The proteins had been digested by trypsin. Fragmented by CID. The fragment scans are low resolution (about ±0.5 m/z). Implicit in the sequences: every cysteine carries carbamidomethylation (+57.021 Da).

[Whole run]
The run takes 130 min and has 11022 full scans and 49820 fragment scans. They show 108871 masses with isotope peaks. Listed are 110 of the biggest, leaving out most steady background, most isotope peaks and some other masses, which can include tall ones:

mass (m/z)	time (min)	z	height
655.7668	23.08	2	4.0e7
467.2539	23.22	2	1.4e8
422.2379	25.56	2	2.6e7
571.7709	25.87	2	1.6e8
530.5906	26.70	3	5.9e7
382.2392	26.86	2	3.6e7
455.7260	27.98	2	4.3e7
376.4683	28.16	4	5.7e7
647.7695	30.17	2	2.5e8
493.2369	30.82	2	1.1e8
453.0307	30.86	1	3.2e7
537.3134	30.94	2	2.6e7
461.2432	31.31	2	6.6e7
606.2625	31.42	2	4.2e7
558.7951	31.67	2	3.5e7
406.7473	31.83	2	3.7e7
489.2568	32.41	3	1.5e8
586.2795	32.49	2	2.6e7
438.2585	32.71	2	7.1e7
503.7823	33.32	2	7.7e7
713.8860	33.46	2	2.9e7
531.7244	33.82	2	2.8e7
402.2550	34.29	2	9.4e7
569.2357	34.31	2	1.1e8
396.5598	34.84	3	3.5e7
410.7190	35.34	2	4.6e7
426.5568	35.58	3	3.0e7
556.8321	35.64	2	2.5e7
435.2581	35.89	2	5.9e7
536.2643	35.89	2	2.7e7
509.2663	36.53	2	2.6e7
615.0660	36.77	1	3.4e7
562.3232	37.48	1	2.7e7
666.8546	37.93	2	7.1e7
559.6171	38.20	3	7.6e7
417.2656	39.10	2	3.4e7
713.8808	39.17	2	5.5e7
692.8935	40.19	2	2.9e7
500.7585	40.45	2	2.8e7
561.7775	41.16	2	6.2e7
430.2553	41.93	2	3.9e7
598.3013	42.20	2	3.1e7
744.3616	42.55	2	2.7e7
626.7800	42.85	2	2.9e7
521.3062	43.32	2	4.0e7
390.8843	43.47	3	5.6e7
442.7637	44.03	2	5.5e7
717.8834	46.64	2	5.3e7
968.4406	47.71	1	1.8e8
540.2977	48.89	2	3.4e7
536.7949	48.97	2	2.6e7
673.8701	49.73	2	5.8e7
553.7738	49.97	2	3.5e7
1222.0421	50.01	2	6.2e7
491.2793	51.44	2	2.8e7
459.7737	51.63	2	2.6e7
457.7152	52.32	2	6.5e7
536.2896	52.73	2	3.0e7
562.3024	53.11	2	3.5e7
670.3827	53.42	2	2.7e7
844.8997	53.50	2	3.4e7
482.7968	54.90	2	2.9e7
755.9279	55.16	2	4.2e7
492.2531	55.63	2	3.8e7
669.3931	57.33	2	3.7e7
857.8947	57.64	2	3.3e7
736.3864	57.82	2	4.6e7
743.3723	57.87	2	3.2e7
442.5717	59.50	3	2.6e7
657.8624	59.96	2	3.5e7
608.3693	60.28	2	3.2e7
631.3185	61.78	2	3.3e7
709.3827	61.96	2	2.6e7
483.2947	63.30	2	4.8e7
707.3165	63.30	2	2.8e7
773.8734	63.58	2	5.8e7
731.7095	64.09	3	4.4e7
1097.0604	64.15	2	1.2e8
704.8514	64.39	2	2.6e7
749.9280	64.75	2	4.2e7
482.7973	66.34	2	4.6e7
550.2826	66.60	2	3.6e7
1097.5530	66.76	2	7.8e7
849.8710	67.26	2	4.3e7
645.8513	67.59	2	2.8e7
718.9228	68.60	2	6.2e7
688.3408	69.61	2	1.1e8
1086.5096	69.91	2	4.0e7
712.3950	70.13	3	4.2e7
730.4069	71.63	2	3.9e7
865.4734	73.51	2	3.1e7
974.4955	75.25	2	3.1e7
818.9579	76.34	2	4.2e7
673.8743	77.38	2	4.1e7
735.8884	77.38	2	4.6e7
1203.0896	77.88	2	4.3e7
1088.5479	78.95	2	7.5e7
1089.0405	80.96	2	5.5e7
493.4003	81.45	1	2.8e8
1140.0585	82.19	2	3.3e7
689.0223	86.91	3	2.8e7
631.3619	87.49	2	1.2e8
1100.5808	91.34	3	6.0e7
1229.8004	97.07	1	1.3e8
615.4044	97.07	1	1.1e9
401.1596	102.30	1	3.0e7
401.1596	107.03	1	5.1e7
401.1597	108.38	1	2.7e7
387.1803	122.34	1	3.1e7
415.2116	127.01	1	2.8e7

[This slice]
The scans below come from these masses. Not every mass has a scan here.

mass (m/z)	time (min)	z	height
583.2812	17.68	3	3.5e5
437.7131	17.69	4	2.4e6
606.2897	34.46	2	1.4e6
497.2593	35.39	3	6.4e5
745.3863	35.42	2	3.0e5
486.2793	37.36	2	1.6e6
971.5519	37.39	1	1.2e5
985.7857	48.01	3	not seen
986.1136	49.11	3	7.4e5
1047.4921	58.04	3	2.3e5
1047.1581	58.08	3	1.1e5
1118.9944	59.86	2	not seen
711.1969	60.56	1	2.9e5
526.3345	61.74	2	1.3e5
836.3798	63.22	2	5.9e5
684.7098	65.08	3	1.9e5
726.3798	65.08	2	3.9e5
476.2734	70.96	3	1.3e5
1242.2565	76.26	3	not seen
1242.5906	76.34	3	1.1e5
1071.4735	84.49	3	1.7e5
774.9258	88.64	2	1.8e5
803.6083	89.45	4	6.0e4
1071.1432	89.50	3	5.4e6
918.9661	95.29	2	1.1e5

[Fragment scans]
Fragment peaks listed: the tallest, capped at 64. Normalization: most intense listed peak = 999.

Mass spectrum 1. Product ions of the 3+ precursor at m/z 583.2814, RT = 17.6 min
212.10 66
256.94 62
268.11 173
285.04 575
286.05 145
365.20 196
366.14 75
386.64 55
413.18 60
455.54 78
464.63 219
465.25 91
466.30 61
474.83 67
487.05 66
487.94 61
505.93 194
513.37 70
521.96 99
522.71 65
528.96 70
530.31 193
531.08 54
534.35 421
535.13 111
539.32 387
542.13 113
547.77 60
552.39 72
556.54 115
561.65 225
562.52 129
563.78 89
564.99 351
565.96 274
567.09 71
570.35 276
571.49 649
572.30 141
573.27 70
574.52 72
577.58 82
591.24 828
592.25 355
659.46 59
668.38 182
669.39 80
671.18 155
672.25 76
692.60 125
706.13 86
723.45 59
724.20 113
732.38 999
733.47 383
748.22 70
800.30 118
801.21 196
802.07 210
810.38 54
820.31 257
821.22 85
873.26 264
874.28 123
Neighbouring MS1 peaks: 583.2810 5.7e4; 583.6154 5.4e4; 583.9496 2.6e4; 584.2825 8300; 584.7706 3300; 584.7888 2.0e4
Fragment matches:
* 365.20 = y3
* 591.24 = y5
* 706.13 = y6
* 820.31 = y7
* 474.83 = y8²⁺
* 539.32 = y9²⁺
* 668.38 = y11²⁺
* 732.38 = y12²⁺
* 534.35 = y13³⁺
* 285.04 = b2
* 413.18 = b3
* 542.13 = b4
* 671.18 = b5
* 800.30 = b6
* 464.63 = b7²⁺
* 521.96 = b8²⁺
* 692.60 = b11²⁺
* 530.31 = y9-H2O²⁺
* 570.35 = b9-H2O²⁺
* 801.21 = b13²⁺ or y13²⁺
* 592.25 = y5 isotope
* 672.25 = b5 isotope
* 821.22 = y7 isotope
Possible sequences:
  FHKEEEKNDPEFAK (prob. 99%)

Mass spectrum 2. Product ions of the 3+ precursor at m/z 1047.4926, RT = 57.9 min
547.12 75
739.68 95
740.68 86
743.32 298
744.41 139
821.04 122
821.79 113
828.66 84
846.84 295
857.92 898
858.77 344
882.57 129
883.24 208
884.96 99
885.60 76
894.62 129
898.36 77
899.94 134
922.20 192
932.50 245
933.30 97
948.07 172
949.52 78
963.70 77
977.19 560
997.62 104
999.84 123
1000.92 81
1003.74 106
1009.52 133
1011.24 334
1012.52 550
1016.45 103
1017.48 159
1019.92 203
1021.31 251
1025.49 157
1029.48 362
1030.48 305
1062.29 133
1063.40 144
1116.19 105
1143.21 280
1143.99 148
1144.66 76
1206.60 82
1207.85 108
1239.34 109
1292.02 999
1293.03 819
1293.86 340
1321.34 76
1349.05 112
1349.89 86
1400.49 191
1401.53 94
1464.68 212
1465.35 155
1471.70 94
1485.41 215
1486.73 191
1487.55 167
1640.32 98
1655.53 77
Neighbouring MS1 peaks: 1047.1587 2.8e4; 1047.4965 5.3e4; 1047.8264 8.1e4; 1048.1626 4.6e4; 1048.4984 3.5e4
Fragment matches:
* 846.84 = y14²⁺
* 882.57 = y15²⁺
* 1143.21 = y19²⁺
* 1207.85 = y20²⁺
* 1292.02 = y22²⁺
* 1349.05 = y23²⁺
* 899.94 = y23³⁺
* 1321.34 = b23²⁺
Possible sequences:
  VIETDPAEYCVVAPDTEIYCEGEPVKR at M+1 (prob. 80%)

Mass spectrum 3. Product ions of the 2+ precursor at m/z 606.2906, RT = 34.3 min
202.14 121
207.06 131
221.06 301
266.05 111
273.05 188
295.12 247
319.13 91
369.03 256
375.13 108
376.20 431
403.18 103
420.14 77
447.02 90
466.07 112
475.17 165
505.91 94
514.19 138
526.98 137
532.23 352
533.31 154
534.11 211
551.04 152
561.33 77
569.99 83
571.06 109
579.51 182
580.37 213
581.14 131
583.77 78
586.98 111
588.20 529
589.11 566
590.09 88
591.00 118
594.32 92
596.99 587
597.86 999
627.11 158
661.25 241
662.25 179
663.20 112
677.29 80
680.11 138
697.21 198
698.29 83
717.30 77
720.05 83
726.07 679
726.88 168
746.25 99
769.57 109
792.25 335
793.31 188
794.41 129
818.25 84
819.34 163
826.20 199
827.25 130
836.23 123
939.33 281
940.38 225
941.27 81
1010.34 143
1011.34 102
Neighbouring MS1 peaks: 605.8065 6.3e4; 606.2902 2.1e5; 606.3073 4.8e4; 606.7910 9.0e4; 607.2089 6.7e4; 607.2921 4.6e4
Fragment matches:
* 376.20 = y3
* 475.17 = y4
* 532.23 = y5
* 661.25 = y6
* 792.25 = y7
* 939.33 = y8
* 1010.34 = y9
* 505.91 = y9²⁺
* 202.14 = b2
* 273.05 = b3
* 420.14 = b4
* 551.04 = b5
* 680.11 = b6
* 836.23 = b8
* 514.19 = y5-H2O
* 534.11 = b5-NH3
* 818.25 = b8-H2O
* 819.34 = b8-NH3
* 596.99 = parent-H2O²⁺
* 533.31 = y5 isotope
* 793.31 = y7 isotope
* 1011.34 = y9 isotope
Possible sequences:
  SNAFMEGVTQK (prob. 99%)

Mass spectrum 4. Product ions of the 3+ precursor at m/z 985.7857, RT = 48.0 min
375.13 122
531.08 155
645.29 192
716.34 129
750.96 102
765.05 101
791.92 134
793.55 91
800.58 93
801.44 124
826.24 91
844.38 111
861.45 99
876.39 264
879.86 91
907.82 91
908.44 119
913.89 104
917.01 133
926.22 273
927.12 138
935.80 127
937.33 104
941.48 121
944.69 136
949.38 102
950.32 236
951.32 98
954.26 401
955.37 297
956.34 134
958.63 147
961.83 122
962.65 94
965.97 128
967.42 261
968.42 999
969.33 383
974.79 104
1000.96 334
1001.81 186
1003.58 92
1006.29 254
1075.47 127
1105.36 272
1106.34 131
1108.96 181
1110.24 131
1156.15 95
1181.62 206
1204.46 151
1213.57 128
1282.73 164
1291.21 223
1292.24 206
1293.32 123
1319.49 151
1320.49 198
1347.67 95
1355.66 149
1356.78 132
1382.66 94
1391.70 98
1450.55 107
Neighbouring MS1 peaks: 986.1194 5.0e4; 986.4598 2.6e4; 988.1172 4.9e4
Fragment matches:
* 375.13 = y3
* 531.08 = y5
* 645.29 = y6
* 716.34 = y7
* 1105.36 = y10
* 1204.46 = y11
* 1319.49 = y12
* 844.38 = b7
* 941.48 = b8
* 1450.55 = b13
* 876.39 = b16²⁺
* 1156.15 = b21²⁺
* 1291.21 = b24²⁺
* 1355.66 = b25²⁺
* 926.22 = y18²⁺ or b17²⁺
* 1106.34 = y10 isotope
Possible sequences:
  WLATDKEPYSTSASVDVDCNANGVEAR (prob. 99%)

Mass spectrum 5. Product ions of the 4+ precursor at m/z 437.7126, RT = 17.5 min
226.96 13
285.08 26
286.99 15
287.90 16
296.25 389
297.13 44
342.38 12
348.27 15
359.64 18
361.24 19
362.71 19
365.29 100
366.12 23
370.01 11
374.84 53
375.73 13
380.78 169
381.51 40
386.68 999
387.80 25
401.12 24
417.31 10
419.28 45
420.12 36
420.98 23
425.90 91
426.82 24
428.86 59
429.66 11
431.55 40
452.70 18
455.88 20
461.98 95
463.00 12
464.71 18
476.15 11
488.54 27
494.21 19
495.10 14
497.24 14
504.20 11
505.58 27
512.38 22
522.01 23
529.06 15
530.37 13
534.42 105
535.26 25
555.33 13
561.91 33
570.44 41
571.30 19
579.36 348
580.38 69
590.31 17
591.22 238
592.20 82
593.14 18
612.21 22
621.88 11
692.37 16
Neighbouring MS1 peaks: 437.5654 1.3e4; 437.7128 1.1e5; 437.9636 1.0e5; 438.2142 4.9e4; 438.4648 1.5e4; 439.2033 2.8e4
Same neutral mass as scan 1, at another charge and at about the same time. Recurring here: scan 1's b2, y3, y5 and y13³⁺.
Fragment matches:
* 365.29 = y3
* 591.22 = y5
* 296.25 = y5²⁺
* 534.42 = y13³⁺
* 285.08 = b2
* 579.36 = b9²⁺
* 386.68 = b9³⁺
* 461.98 = b11³⁺
* 366.12 = y3 isotope
* 592.20 = y5 isotope
Possible sequences:
  FHKEEEKNDPEFAK (prob. 99%)

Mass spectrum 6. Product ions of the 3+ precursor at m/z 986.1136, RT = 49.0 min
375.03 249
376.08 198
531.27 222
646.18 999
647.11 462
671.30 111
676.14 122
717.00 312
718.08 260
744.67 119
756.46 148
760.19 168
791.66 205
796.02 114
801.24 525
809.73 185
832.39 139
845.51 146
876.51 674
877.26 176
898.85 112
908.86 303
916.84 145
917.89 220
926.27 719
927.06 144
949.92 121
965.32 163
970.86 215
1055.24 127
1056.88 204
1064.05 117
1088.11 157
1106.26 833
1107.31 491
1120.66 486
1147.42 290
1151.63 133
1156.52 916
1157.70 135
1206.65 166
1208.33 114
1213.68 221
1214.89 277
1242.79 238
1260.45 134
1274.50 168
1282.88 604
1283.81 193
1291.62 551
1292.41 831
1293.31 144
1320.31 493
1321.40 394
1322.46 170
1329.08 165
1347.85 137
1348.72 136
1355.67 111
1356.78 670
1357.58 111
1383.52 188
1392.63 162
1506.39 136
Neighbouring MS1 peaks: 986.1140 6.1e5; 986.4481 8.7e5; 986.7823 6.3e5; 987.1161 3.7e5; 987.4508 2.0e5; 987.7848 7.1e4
Compared with scan 4, this peptide measures about 0.98 Da heavier. Recurring here: that scan's b16²⁺, b24²⁺ and y3.
Fragment matches:
* 375.03 = y3
* 646.18 = y6
* 1106.26 = y10
* 1320.31 = y12
* 1506.39 = y14
* 1056.88 = y20²⁺
* 1242.79 = y23²⁺
* 1329.08 = y25²⁺
* 1292.41 = b11
* 876.51 = b16²⁺
* 926.27 = b17²⁺
* 1120.66 = b20²⁺
* 1213.68 = b22²⁺
* 1291.62 = b24²⁺
* 744.67 = y14-H2O²⁺
* 1274.50 = b11-H2O
* 760.19 = b14-H2O²⁺
* 809.73 = b15-H2O²⁺
* 916.84 = b17-H2O²⁺
* 717.00 = y7 or b13-H2O²⁺
* 647.11 = y6 isotope
* 1107.31 = y10 isotope
* 1321.40 = y12 isotope
Possible sequences:
  WLATDKEPYSTSASVDVDCNAN[Deamidated]GVEAR (prob. 95%)

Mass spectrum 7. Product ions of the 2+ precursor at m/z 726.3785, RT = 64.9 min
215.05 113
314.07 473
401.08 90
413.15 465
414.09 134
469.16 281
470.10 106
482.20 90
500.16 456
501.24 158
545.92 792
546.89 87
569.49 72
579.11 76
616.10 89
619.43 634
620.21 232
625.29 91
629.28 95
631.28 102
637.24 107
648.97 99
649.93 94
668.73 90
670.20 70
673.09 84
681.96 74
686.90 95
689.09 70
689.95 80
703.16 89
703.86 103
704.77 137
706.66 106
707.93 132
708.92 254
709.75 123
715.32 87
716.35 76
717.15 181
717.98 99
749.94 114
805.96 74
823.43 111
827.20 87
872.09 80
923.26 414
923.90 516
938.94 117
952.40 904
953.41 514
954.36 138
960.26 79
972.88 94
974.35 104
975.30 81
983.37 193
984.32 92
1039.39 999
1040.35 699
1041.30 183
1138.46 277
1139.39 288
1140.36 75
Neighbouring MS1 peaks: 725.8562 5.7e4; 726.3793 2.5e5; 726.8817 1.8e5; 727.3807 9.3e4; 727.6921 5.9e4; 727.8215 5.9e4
Fragment matches:
* 469.16 = y3
* 625.29 = y5
* 952.40 = y8
* 1039.39 = y9
* 1138.46 = y10
* 619.43 = y11²⁺
* 668.73 = y12²⁺
* 215.05 = b2
* 314.07 = b3
* 413.15 = b4
* 500.16 = b5
* 827.20 = b8
* 983.37 = b10
* 482.20 = b5-H2O
* 579.11 = b6-H2O
* 717.15 = parent-H2O²⁺
* 414.09 = b4 isotope
* 470.10 = y3 isotope
* 501.24 = b5 isotope
* 953.41 = y8 isotope
* 984.32 = b10 isotope
* 1040.35 = y9 isotope
Possible sequences:
  DVVVSPETGVFFR (prob. 99%)

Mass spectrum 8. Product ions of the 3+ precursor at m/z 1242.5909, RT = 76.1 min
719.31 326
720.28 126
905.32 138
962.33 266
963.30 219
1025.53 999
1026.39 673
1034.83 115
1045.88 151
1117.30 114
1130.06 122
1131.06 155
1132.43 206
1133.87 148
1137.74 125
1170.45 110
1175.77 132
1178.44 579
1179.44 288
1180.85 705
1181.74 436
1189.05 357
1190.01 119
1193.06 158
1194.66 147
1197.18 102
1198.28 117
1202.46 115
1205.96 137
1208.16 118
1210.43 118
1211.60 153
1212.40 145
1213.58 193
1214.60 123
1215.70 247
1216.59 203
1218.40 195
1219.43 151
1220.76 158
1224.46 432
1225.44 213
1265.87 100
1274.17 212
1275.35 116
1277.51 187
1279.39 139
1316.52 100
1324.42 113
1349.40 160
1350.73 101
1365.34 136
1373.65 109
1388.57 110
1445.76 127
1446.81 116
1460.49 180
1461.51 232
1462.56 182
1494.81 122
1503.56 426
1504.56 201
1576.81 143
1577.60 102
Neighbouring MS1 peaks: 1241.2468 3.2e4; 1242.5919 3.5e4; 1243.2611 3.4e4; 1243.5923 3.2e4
Fragment matches:
* 719.31 = y7
* 905.32 = y9
* 962.33 = y10
* 1178.44 = y12
* 1277.51 = y13
* 1461.51 = y15
* 1180.85 = y23²⁺
* 1388.57 = y27²⁺
* 1576.81 = y30²⁺
* 1189.05 = b21²⁺
* 1224.46 = b22²⁺
* 1274.17 = b23²⁺
* 1218.40 = b11-H2O
* 1132.43 = b20²⁺ or y22²⁺
* 1503.56 = b28²⁺ or y29²⁺
* 1179.44 = y12 isotope
Possible sequences:
  TTIQEFNDESAEPLADKMENLAVSEGGEPSFAGLK at M+1 (prob. 90%)

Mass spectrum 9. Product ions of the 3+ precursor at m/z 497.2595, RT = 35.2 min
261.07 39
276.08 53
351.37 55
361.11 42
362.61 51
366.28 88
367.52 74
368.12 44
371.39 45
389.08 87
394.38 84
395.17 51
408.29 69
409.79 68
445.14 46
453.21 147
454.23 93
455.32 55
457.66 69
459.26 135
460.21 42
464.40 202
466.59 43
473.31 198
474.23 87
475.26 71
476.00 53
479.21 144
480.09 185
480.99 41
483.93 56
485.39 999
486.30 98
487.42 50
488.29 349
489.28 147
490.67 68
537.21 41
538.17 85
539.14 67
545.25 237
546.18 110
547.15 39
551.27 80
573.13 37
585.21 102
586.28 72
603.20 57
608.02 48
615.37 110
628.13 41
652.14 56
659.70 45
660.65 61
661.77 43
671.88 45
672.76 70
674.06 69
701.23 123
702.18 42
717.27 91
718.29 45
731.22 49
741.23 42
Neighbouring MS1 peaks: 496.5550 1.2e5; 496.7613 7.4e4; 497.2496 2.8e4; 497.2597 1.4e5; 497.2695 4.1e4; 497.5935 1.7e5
Fragment matches:
* 261.07 = y2
* 389.08 = y3
* 488.29 = y4
* 545.25 = y5
* 731.22 = y6
* 366.28 = y6²⁺
* 453.21 = y8²⁺
* 585.21 = b5
* 473.31 = b8²⁺
* 551.27 = b10²⁺
* 464.40 = b8-H2O²⁺
* 489.28 = y4 isotope
* 546.18 = y5 isotope
Possible sequences:
  DKEVISSWGVQNK (prob. 99%)

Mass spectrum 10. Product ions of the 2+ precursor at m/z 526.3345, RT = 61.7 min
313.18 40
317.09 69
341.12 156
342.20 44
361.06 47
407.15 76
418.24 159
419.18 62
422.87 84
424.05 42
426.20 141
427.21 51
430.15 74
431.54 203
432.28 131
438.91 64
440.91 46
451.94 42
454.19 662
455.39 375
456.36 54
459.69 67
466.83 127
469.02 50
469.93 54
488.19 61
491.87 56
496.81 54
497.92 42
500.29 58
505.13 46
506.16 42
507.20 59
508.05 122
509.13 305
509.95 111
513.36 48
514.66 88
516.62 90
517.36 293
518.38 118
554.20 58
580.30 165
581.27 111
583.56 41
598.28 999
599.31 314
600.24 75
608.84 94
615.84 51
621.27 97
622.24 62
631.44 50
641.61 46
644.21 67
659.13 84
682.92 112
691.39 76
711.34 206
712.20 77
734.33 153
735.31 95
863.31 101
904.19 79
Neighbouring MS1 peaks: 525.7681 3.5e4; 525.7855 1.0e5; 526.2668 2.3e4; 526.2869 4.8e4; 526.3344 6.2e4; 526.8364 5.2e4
Fragment matches:
* 598.28 = y6
* 711.34 = y7
* 341.12 = b4
* 454.19 = b5
* 426.20 = y4-H2O or a5
* 580.30 = a7 or y6-H2O
* 517.36 = parent-H2O²⁺
* 599.31 = y6 isotope
* 712.20 = y7 isotope
Possible sequences:
  GLGLIPGIVGR (prob. 99%)

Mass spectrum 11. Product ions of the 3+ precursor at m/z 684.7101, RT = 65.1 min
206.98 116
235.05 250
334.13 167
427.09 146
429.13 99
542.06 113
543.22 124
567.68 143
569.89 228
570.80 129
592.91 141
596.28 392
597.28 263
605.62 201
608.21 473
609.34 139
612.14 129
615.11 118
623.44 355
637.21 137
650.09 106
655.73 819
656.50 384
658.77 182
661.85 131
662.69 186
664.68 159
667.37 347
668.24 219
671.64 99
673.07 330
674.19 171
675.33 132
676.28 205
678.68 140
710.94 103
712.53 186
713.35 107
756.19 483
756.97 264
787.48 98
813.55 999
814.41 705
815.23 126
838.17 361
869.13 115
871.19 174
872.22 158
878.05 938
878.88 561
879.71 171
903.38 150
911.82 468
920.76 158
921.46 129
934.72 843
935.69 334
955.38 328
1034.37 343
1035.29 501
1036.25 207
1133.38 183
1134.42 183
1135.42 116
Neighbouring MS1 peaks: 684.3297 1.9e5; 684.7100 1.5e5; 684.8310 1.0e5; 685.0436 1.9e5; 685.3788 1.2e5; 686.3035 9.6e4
Fragment matches:
* 596.28 = y5
* 569.89 = y10²⁺
* 605.62 = y11²⁺
* 661.85 = y12²⁺
* 712.53 = y13²⁺
* 756.19 = y14²⁺
* 813.55 = y15²⁺
* 878.05 = y16²⁺
* 934.72 = y17²⁺
* 623.44 = y17³⁺
* 427.09 = b4
* 608.21 = b12²⁺
* 655.73 = y18³⁺ or b13-H2O²⁺
Possible sequences:
  SPLEDSTLAGMLLKPQPVR (prob. 99%)

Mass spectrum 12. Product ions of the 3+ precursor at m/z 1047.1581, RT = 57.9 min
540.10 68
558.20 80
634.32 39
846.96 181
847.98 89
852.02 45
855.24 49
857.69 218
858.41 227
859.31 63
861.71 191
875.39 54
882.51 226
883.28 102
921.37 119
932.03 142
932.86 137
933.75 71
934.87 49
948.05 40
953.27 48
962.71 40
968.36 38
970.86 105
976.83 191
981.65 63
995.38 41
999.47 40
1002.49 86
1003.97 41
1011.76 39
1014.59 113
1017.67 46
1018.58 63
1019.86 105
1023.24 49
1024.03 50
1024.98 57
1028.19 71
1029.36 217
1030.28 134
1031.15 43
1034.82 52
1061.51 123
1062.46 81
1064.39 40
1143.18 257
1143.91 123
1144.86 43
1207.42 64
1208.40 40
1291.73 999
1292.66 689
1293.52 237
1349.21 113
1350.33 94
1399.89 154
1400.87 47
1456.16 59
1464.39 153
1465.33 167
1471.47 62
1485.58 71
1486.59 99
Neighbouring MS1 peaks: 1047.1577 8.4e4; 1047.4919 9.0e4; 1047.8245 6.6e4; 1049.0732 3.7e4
Fragment matches:
* 846.96 = y14²⁺
* 882.51 = y15²⁺
* 932.03 = y16²⁺
* 981.65 = y17²⁺
* 1061.51 = y18²⁺
* 1143.18 = y19²⁺
* 1291.73 = y22²⁺
* 861.71 = y22³⁺
* 1349.21 = y23²⁺
* 1399.89 = y24²⁺
* 1464.39 = y25²⁺
* 976.83 = y25³⁺
* 558.20 = b5
* 1018.58 = b9
Possible sequences:
  VIETDPAEYCVVAPDTEIYCEGEPVKR (prob. 90%)

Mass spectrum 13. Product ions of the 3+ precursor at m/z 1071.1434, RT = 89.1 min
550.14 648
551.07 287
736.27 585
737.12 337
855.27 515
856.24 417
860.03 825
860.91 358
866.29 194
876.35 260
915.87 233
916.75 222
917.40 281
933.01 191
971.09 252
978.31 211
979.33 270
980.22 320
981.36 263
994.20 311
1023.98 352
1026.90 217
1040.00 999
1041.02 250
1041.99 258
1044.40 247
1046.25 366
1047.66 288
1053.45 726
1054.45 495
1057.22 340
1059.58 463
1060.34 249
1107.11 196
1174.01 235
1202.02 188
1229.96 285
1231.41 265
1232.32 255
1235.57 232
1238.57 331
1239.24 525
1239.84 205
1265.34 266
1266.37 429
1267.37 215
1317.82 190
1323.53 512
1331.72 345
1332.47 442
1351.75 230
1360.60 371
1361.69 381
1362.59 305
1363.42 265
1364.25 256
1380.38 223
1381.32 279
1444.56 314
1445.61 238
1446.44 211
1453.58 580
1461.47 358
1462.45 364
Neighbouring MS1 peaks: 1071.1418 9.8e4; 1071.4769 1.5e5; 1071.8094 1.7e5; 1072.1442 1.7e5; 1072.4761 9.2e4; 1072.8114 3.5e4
Fragment matches:
* 550.14 = y4
* 736.27 = y5
* 979.33 = y7
* 1265.34 = y10
* 1380.38 = y11
* 876.35 = y14²⁺
* 1235.57 = y20²⁺
* 855.27 = b8
* 1231.41 = b11
* 1461.47 = b13
* 860.03 = b15²⁺
* 1053.45 = b19²⁺
* 1174.01 = b21²⁺
* 1238.57 = b22²⁺
* 1331.72 = b23²⁺
* 1360.60 = b24²⁺
* 1453.58 = b25²⁺
* 551.07 = y4 isotope
* 737.12 = y5 isotope
* 1232.32 = b11 isotope
* 1462.45 = b13 isotope
Possible sequences:
  DPTQQTAIDNFMVQELDGTQNEWGWCK (prob. 90%)

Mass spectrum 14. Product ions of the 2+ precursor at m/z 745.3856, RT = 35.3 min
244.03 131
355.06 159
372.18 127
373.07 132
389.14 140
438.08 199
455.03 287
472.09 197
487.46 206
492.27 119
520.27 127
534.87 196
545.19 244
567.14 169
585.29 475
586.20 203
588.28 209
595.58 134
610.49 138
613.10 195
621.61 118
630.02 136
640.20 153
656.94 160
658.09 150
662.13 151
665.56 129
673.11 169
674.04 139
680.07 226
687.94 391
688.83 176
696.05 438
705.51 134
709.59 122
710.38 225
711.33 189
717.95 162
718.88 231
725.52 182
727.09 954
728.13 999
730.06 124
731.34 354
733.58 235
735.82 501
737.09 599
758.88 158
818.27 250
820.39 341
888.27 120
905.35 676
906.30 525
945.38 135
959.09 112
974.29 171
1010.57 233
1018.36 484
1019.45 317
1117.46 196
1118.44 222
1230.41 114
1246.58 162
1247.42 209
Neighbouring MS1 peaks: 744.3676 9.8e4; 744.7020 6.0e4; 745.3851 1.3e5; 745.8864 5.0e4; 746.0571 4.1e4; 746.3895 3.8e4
Same neutral mass as scan 9, in a different charge state and at about the same time. Recurring here: scan 9's b5, y3, y5 and y6.
Fragment matches:
* 389.14 = y3
* 545.19 = y5
* 731.34 = y6
* 818.27 = y7
* 905.35 = y8
* 1018.36 = y9
* 1117.46 = y10
* 1246.58 = y11
* 687.94 = y12²⁺
* 244.03 = b2
* 373.07 = b3
* 472.09 = b4
* 585.29 = b5
* 945.38 = b8
* 355.06 = b3-H2O
* 455.03 = b4-NH3
* 567.14 = b5-H2O
* 586.20 = b5 isotope
* 1019.45 = y9 isotope
Possible sequences:
  DKEVISSWGVQNK (prob. 99%)

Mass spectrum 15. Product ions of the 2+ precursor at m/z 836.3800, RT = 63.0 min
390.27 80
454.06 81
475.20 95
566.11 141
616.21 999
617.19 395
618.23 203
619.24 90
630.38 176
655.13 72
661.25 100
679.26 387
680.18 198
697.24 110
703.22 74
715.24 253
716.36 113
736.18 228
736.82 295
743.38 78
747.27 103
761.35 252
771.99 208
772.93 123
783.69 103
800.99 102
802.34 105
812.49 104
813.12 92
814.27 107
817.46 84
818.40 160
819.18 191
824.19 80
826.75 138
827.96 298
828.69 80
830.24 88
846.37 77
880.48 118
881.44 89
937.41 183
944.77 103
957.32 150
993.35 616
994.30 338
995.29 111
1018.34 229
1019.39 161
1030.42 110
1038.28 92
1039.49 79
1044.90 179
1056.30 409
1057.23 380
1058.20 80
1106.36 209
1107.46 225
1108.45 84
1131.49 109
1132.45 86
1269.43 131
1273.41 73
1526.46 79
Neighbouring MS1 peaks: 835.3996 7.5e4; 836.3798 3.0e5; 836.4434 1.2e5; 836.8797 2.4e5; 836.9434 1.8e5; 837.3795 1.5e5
Fragment matches:
* 616.21 = y5
* 715.24 = y6
* 830.24 = y7
* 993.35 = y8
* 1106.36 = y9
* 1269.43 = y10
* 566.11 = b5
* 679.26 = b6
* 957.32 = b8
* 1056.30 = b9
* 697.24 = y6-H2O
* 661.25 = b6-H2O
* 824.19 = b7-H2O
* 1038.28 = b9-H2O
* 814.27 = a7
* 617.19 = y5 isotope
* 680.18 = b6 isotope
* 716.36 = y6 isotope
* 994.30 = y8 isotope
Possible sequences:
  DSAEYIYDVPEGWK (prob. 99%)

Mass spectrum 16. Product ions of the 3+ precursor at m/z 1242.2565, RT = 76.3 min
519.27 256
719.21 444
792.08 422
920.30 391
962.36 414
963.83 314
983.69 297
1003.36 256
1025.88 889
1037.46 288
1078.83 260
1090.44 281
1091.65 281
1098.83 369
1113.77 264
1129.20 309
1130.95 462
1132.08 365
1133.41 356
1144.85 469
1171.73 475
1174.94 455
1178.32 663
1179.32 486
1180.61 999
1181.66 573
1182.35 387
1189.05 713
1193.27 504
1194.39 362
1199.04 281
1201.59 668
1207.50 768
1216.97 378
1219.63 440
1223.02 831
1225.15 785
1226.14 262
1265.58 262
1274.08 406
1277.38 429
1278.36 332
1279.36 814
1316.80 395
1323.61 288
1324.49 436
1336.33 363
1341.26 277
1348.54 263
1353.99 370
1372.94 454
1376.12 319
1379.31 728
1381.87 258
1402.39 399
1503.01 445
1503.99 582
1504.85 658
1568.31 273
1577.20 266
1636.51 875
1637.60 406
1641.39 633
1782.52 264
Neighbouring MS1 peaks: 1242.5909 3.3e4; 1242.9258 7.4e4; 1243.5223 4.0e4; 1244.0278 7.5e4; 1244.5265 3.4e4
Fragment matches:
* 719.21 = y7
* 962.36 = y10
* 1091.65 = y11
* 1180.61 = y23²⁺
* 1324.49 = y26²⁺
* 1577.20 = y30²⁺
* 1641.39 = y31²⁺
* 1189.05 = b21²⁺
* 1274.08 = b23²⁺
* 1381.87 = b25²⁺
* 1503.99 = b28²⁺
* 1265.58 = b23-NH3²⁺ or b23-H2O²⁺
* 1348.54 = y14 or b12-NH3
Possible sequences:
  TTIQEFNDESAEPLADKMENLAVSEGGEPSFAGLK (prob. 90%)

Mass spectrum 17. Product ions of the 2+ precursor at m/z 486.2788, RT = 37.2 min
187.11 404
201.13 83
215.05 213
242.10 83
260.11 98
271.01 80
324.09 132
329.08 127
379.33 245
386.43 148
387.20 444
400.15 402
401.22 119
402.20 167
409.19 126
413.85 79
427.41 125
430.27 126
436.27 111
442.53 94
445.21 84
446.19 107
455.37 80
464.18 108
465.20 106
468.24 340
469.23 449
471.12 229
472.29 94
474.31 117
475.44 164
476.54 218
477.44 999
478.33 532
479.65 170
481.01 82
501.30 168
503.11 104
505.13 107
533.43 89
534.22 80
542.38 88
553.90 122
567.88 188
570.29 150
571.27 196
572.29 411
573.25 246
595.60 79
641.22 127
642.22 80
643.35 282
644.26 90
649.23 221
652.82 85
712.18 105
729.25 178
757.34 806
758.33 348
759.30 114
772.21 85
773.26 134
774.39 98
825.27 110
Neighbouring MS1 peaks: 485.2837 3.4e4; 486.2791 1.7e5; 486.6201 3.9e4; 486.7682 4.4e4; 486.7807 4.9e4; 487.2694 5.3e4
Fragment matches:
* 260.11 = y2
* 402.20 = y4
* 501.30 = y5
* 572.29 = y6
* 643.35 = y7
* 757.34 = y8
* 379.33 = y8²⁺
* 215.05 = b2
* 329.08 = b3
* 400.15 = b4
* 471.12 = b5
* 570.29 = b6
* 641.22 = b7
* 242.10 = y2-H2O
* 187.11 = a2
* 477.44 = parent-H2O²⁺
* 401.22 = b4 isotope
* 472.29 = b5 isotope
* 644.26 = y7 isotope
* 758.33 = y8 isotope
Possible sequences:
  DVNAAVAAIK (prob. 99%)

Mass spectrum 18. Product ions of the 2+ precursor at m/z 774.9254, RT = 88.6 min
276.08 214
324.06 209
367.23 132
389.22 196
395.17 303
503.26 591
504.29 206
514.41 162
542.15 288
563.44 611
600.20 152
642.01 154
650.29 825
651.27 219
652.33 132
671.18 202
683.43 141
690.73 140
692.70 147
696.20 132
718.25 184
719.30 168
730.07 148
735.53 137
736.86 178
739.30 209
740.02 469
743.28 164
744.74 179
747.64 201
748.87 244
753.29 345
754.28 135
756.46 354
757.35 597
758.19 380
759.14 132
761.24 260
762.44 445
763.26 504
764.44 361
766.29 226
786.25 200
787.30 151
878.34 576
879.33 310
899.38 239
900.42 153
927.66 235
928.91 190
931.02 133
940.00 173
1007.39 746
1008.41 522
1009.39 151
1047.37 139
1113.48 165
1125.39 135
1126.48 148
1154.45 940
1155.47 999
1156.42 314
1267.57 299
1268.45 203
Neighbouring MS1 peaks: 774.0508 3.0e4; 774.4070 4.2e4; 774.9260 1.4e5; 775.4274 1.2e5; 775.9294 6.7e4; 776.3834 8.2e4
Fragment matches:
* 276.08 = y2
* 389.22 = y3
* 503.26 = y4
* 650.29 = y5
* 763.26 = y6
* 878.34 = y7
* 1007.39 = y8
* 1154.45 = y9
* 1267.57 = y10
* 690.73 = y11²⁺
* 739.30 = y12²⁺
* 395.17 = b4
* 542.15 = b5
* 671.18 = b6
* 786.25 = b7
* 899.38 = b8
* 367.23 = a4
* 651.27 = y5 isotope
* 879.33 = y7 isotope
* 900.42 = b8 isotope
* 1008.41 = y8 isotope
* 1268.45 = y10 isotope
Possible sequences:
  APLLFEDIFNITR (prob. 99%)

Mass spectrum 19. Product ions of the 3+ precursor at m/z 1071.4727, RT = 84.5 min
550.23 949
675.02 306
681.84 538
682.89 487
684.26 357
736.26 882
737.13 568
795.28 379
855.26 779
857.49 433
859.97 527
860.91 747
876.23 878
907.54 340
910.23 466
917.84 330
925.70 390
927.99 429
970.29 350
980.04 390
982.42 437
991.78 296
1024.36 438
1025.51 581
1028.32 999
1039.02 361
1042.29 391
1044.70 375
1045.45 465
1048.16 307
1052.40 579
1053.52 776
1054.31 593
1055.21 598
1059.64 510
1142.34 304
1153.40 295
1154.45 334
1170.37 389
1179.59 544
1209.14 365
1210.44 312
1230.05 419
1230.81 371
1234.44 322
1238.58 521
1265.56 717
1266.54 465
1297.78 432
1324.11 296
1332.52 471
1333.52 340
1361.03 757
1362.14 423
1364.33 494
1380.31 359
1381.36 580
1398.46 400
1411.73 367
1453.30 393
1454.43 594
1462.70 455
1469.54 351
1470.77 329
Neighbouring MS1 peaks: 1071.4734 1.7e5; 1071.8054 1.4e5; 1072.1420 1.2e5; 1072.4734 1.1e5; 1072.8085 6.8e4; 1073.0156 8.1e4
Relative to scan 13, this peptide measures about 0.99 Da heavier. Recurring here: that scan's b8, b15²⁺, y4, y5 and y14²⁺.
Fragment matches:
* 550.23 = y4
* 736.26 = y5
* 1381.36 = y11
* 876.23 = y14²⁺
* 925.70 = y15²⁺
* 991.78 = y16²⁺
* 1179.59 = y19²⁺
* 855.26 = b8
* 970.29 = b9
* 795.28 = b14²⁺
* 859.97 = b15²⁺
Possible sequences:
  DPTQQTAIDNFMVQELDGTQN[Deamidated]EWGWCK (prob. 55%)
  DPTQQTAIDNFMVQELDGTQ[Deamidated]NEWGWCK (prob. 15%)
Positional isomers that this scan does not fully resolve.

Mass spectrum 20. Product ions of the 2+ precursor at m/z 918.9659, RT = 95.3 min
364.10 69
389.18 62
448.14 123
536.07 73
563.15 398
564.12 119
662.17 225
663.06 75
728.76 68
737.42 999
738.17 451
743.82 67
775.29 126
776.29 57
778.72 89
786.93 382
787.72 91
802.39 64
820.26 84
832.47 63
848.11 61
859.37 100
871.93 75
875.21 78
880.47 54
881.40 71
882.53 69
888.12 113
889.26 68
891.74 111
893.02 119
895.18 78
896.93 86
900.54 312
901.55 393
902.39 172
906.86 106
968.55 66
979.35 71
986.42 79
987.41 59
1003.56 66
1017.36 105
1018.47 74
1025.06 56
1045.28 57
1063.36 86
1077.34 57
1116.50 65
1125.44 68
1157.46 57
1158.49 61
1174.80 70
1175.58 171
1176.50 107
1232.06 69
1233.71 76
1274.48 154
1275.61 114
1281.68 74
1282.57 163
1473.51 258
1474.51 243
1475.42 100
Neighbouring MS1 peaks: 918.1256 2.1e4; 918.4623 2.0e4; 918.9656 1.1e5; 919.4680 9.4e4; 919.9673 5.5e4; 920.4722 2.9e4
Fragment matches:
* 448.14 = y3
* 563.15 = y4
* 662.17 = y5
* 775.29 = y6
* 1017.36 = y8
* 1116.50 = y9
* 1473.51 = y12
* 737.42 = y12²⁺
* 786.93 = y13²⁺
* 364.10 = b3
* 820.26 = b7
* 1175.58 = b10
* 1274.48 = b11
* 859.37 = y14-H2O²⁺
* 1157.46 = b10-H2O
* 564.12 = y4 isotope
* 663.06 = y5 isotope
* 776.29 = y6 isotope
* 1018.47 = y8 isotope
* 1176.50 = b10 isotope
* 1275.61 = b11 isotope
* 1474.51 = y12 isotope
Possible sequences:
  TYVPEMVELLVDCLR (prob. 99%)

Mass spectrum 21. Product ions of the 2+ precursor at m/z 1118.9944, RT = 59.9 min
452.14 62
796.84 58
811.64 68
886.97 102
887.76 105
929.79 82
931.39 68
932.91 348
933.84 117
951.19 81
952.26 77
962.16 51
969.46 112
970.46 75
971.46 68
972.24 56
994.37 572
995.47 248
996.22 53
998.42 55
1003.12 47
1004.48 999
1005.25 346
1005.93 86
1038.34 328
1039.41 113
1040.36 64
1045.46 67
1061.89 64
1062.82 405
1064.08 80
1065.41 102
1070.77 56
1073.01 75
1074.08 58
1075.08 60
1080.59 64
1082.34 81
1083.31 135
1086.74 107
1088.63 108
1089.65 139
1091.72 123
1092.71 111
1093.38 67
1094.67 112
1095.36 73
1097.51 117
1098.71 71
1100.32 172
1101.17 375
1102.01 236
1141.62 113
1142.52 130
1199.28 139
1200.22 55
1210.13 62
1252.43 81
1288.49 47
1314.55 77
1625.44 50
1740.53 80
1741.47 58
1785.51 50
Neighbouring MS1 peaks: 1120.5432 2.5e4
Fragment matches:
* 452.14 = y4
* 951.19 = y8
* 1038.34 = y9
* 1252.43 = y11
* 1625.44 = y14
* 1740.53 = y15
* 1004.48 = y18²⁺
* 1100.32 = b10
* 1199.28 = b11
* 1785.51 = b16
* 1082.34 = b10-H2O
* 1083.31 = b10-NH3
* 1039.41 = y9 isotope
* 1200.22 = b11 isotope
* 1741.47 = y15 isotope
Possible sequences:
  DNPGLDDEEDVSEQELGTFK (prob. 90%)

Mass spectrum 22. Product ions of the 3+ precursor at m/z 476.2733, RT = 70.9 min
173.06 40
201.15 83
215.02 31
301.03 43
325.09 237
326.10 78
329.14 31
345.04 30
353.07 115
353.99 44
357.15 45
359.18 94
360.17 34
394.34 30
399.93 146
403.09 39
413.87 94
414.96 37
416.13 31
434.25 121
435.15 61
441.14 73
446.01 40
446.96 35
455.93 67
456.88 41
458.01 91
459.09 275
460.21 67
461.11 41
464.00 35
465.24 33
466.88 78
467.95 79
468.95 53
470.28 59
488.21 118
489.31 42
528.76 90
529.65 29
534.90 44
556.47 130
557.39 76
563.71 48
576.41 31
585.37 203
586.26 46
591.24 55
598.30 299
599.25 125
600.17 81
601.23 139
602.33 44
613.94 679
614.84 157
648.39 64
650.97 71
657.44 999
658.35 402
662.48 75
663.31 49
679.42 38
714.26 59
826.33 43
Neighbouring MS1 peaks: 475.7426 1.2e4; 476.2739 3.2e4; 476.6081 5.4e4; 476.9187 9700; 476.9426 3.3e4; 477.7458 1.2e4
Fragment matches:
* 359.18 = y3
* 488.21 = y4
* 601.23 = y5
* 556.47 = y9²⁺
* 613.94 = y10²⁺
* 657.44 = y11²⁺
* 201.15 = b2
* 826.33 = b7
* 413.87 = b7²⁺
* 591.24 = b10²⁺
* 173.06 = a2
* 489.31 = y4 isotope
* 602.33 = y5 isotope
Possible sequences:
  ISDFHLLLELAR (prob. 99%)

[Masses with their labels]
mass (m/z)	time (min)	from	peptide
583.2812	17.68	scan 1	FHKEEEKNDPEFAK
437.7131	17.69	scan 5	FHKEEEKNDPEFAK
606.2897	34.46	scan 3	SNAFMEGVTQK
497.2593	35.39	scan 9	DKEVISSWGVQNK
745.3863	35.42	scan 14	DKEVISSWGVQNK
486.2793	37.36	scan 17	DVNAAVAAIK
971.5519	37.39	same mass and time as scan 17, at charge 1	DVNAAVAAIK
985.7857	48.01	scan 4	WLATDKEPYSTSASVDVDCNANGVEAR
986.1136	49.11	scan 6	WLATDKEPYSTSASVDVDCNAN[Deamidated]GVEAR
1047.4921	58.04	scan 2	VIETDPAEYCVVAPDTEIYCEGEPVKR at M+1 (uncertain)
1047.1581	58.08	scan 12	VIETDPAEYCVVAPDTEIYCEGEPVKR
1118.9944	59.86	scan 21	DNPGLDDEEDVSEQELGTFK
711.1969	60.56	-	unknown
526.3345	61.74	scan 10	GLGLIPGIVGR
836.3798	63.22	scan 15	DSAEYIYDVPEGWK
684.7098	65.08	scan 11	SPLEDSTLAGMLLKPQPVR
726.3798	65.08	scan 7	DVVVSPETGVFFR
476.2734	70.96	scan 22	ISDFHLLLELAR
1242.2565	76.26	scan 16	TTIQEFNDESAEPLADKMENLAVSEGGEPSFAGLK
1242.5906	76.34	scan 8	TTIQEFNDESAEPLADKMENLAVSEGGEPSFAGLK at M+1
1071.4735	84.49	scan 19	DPTQQTAIDNFMVQELDGTQN[Deamidated]EWGWCK (uncertain)
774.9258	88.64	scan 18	APLLFEDIFNITR
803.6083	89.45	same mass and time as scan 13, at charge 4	DPTQQTAIDNFMVQELDGTQNEWGWCK
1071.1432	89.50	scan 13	DPTQQTAIDNFMVQELDGTQNEWGWCK
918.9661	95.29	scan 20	TYVPEMVELLVDCLR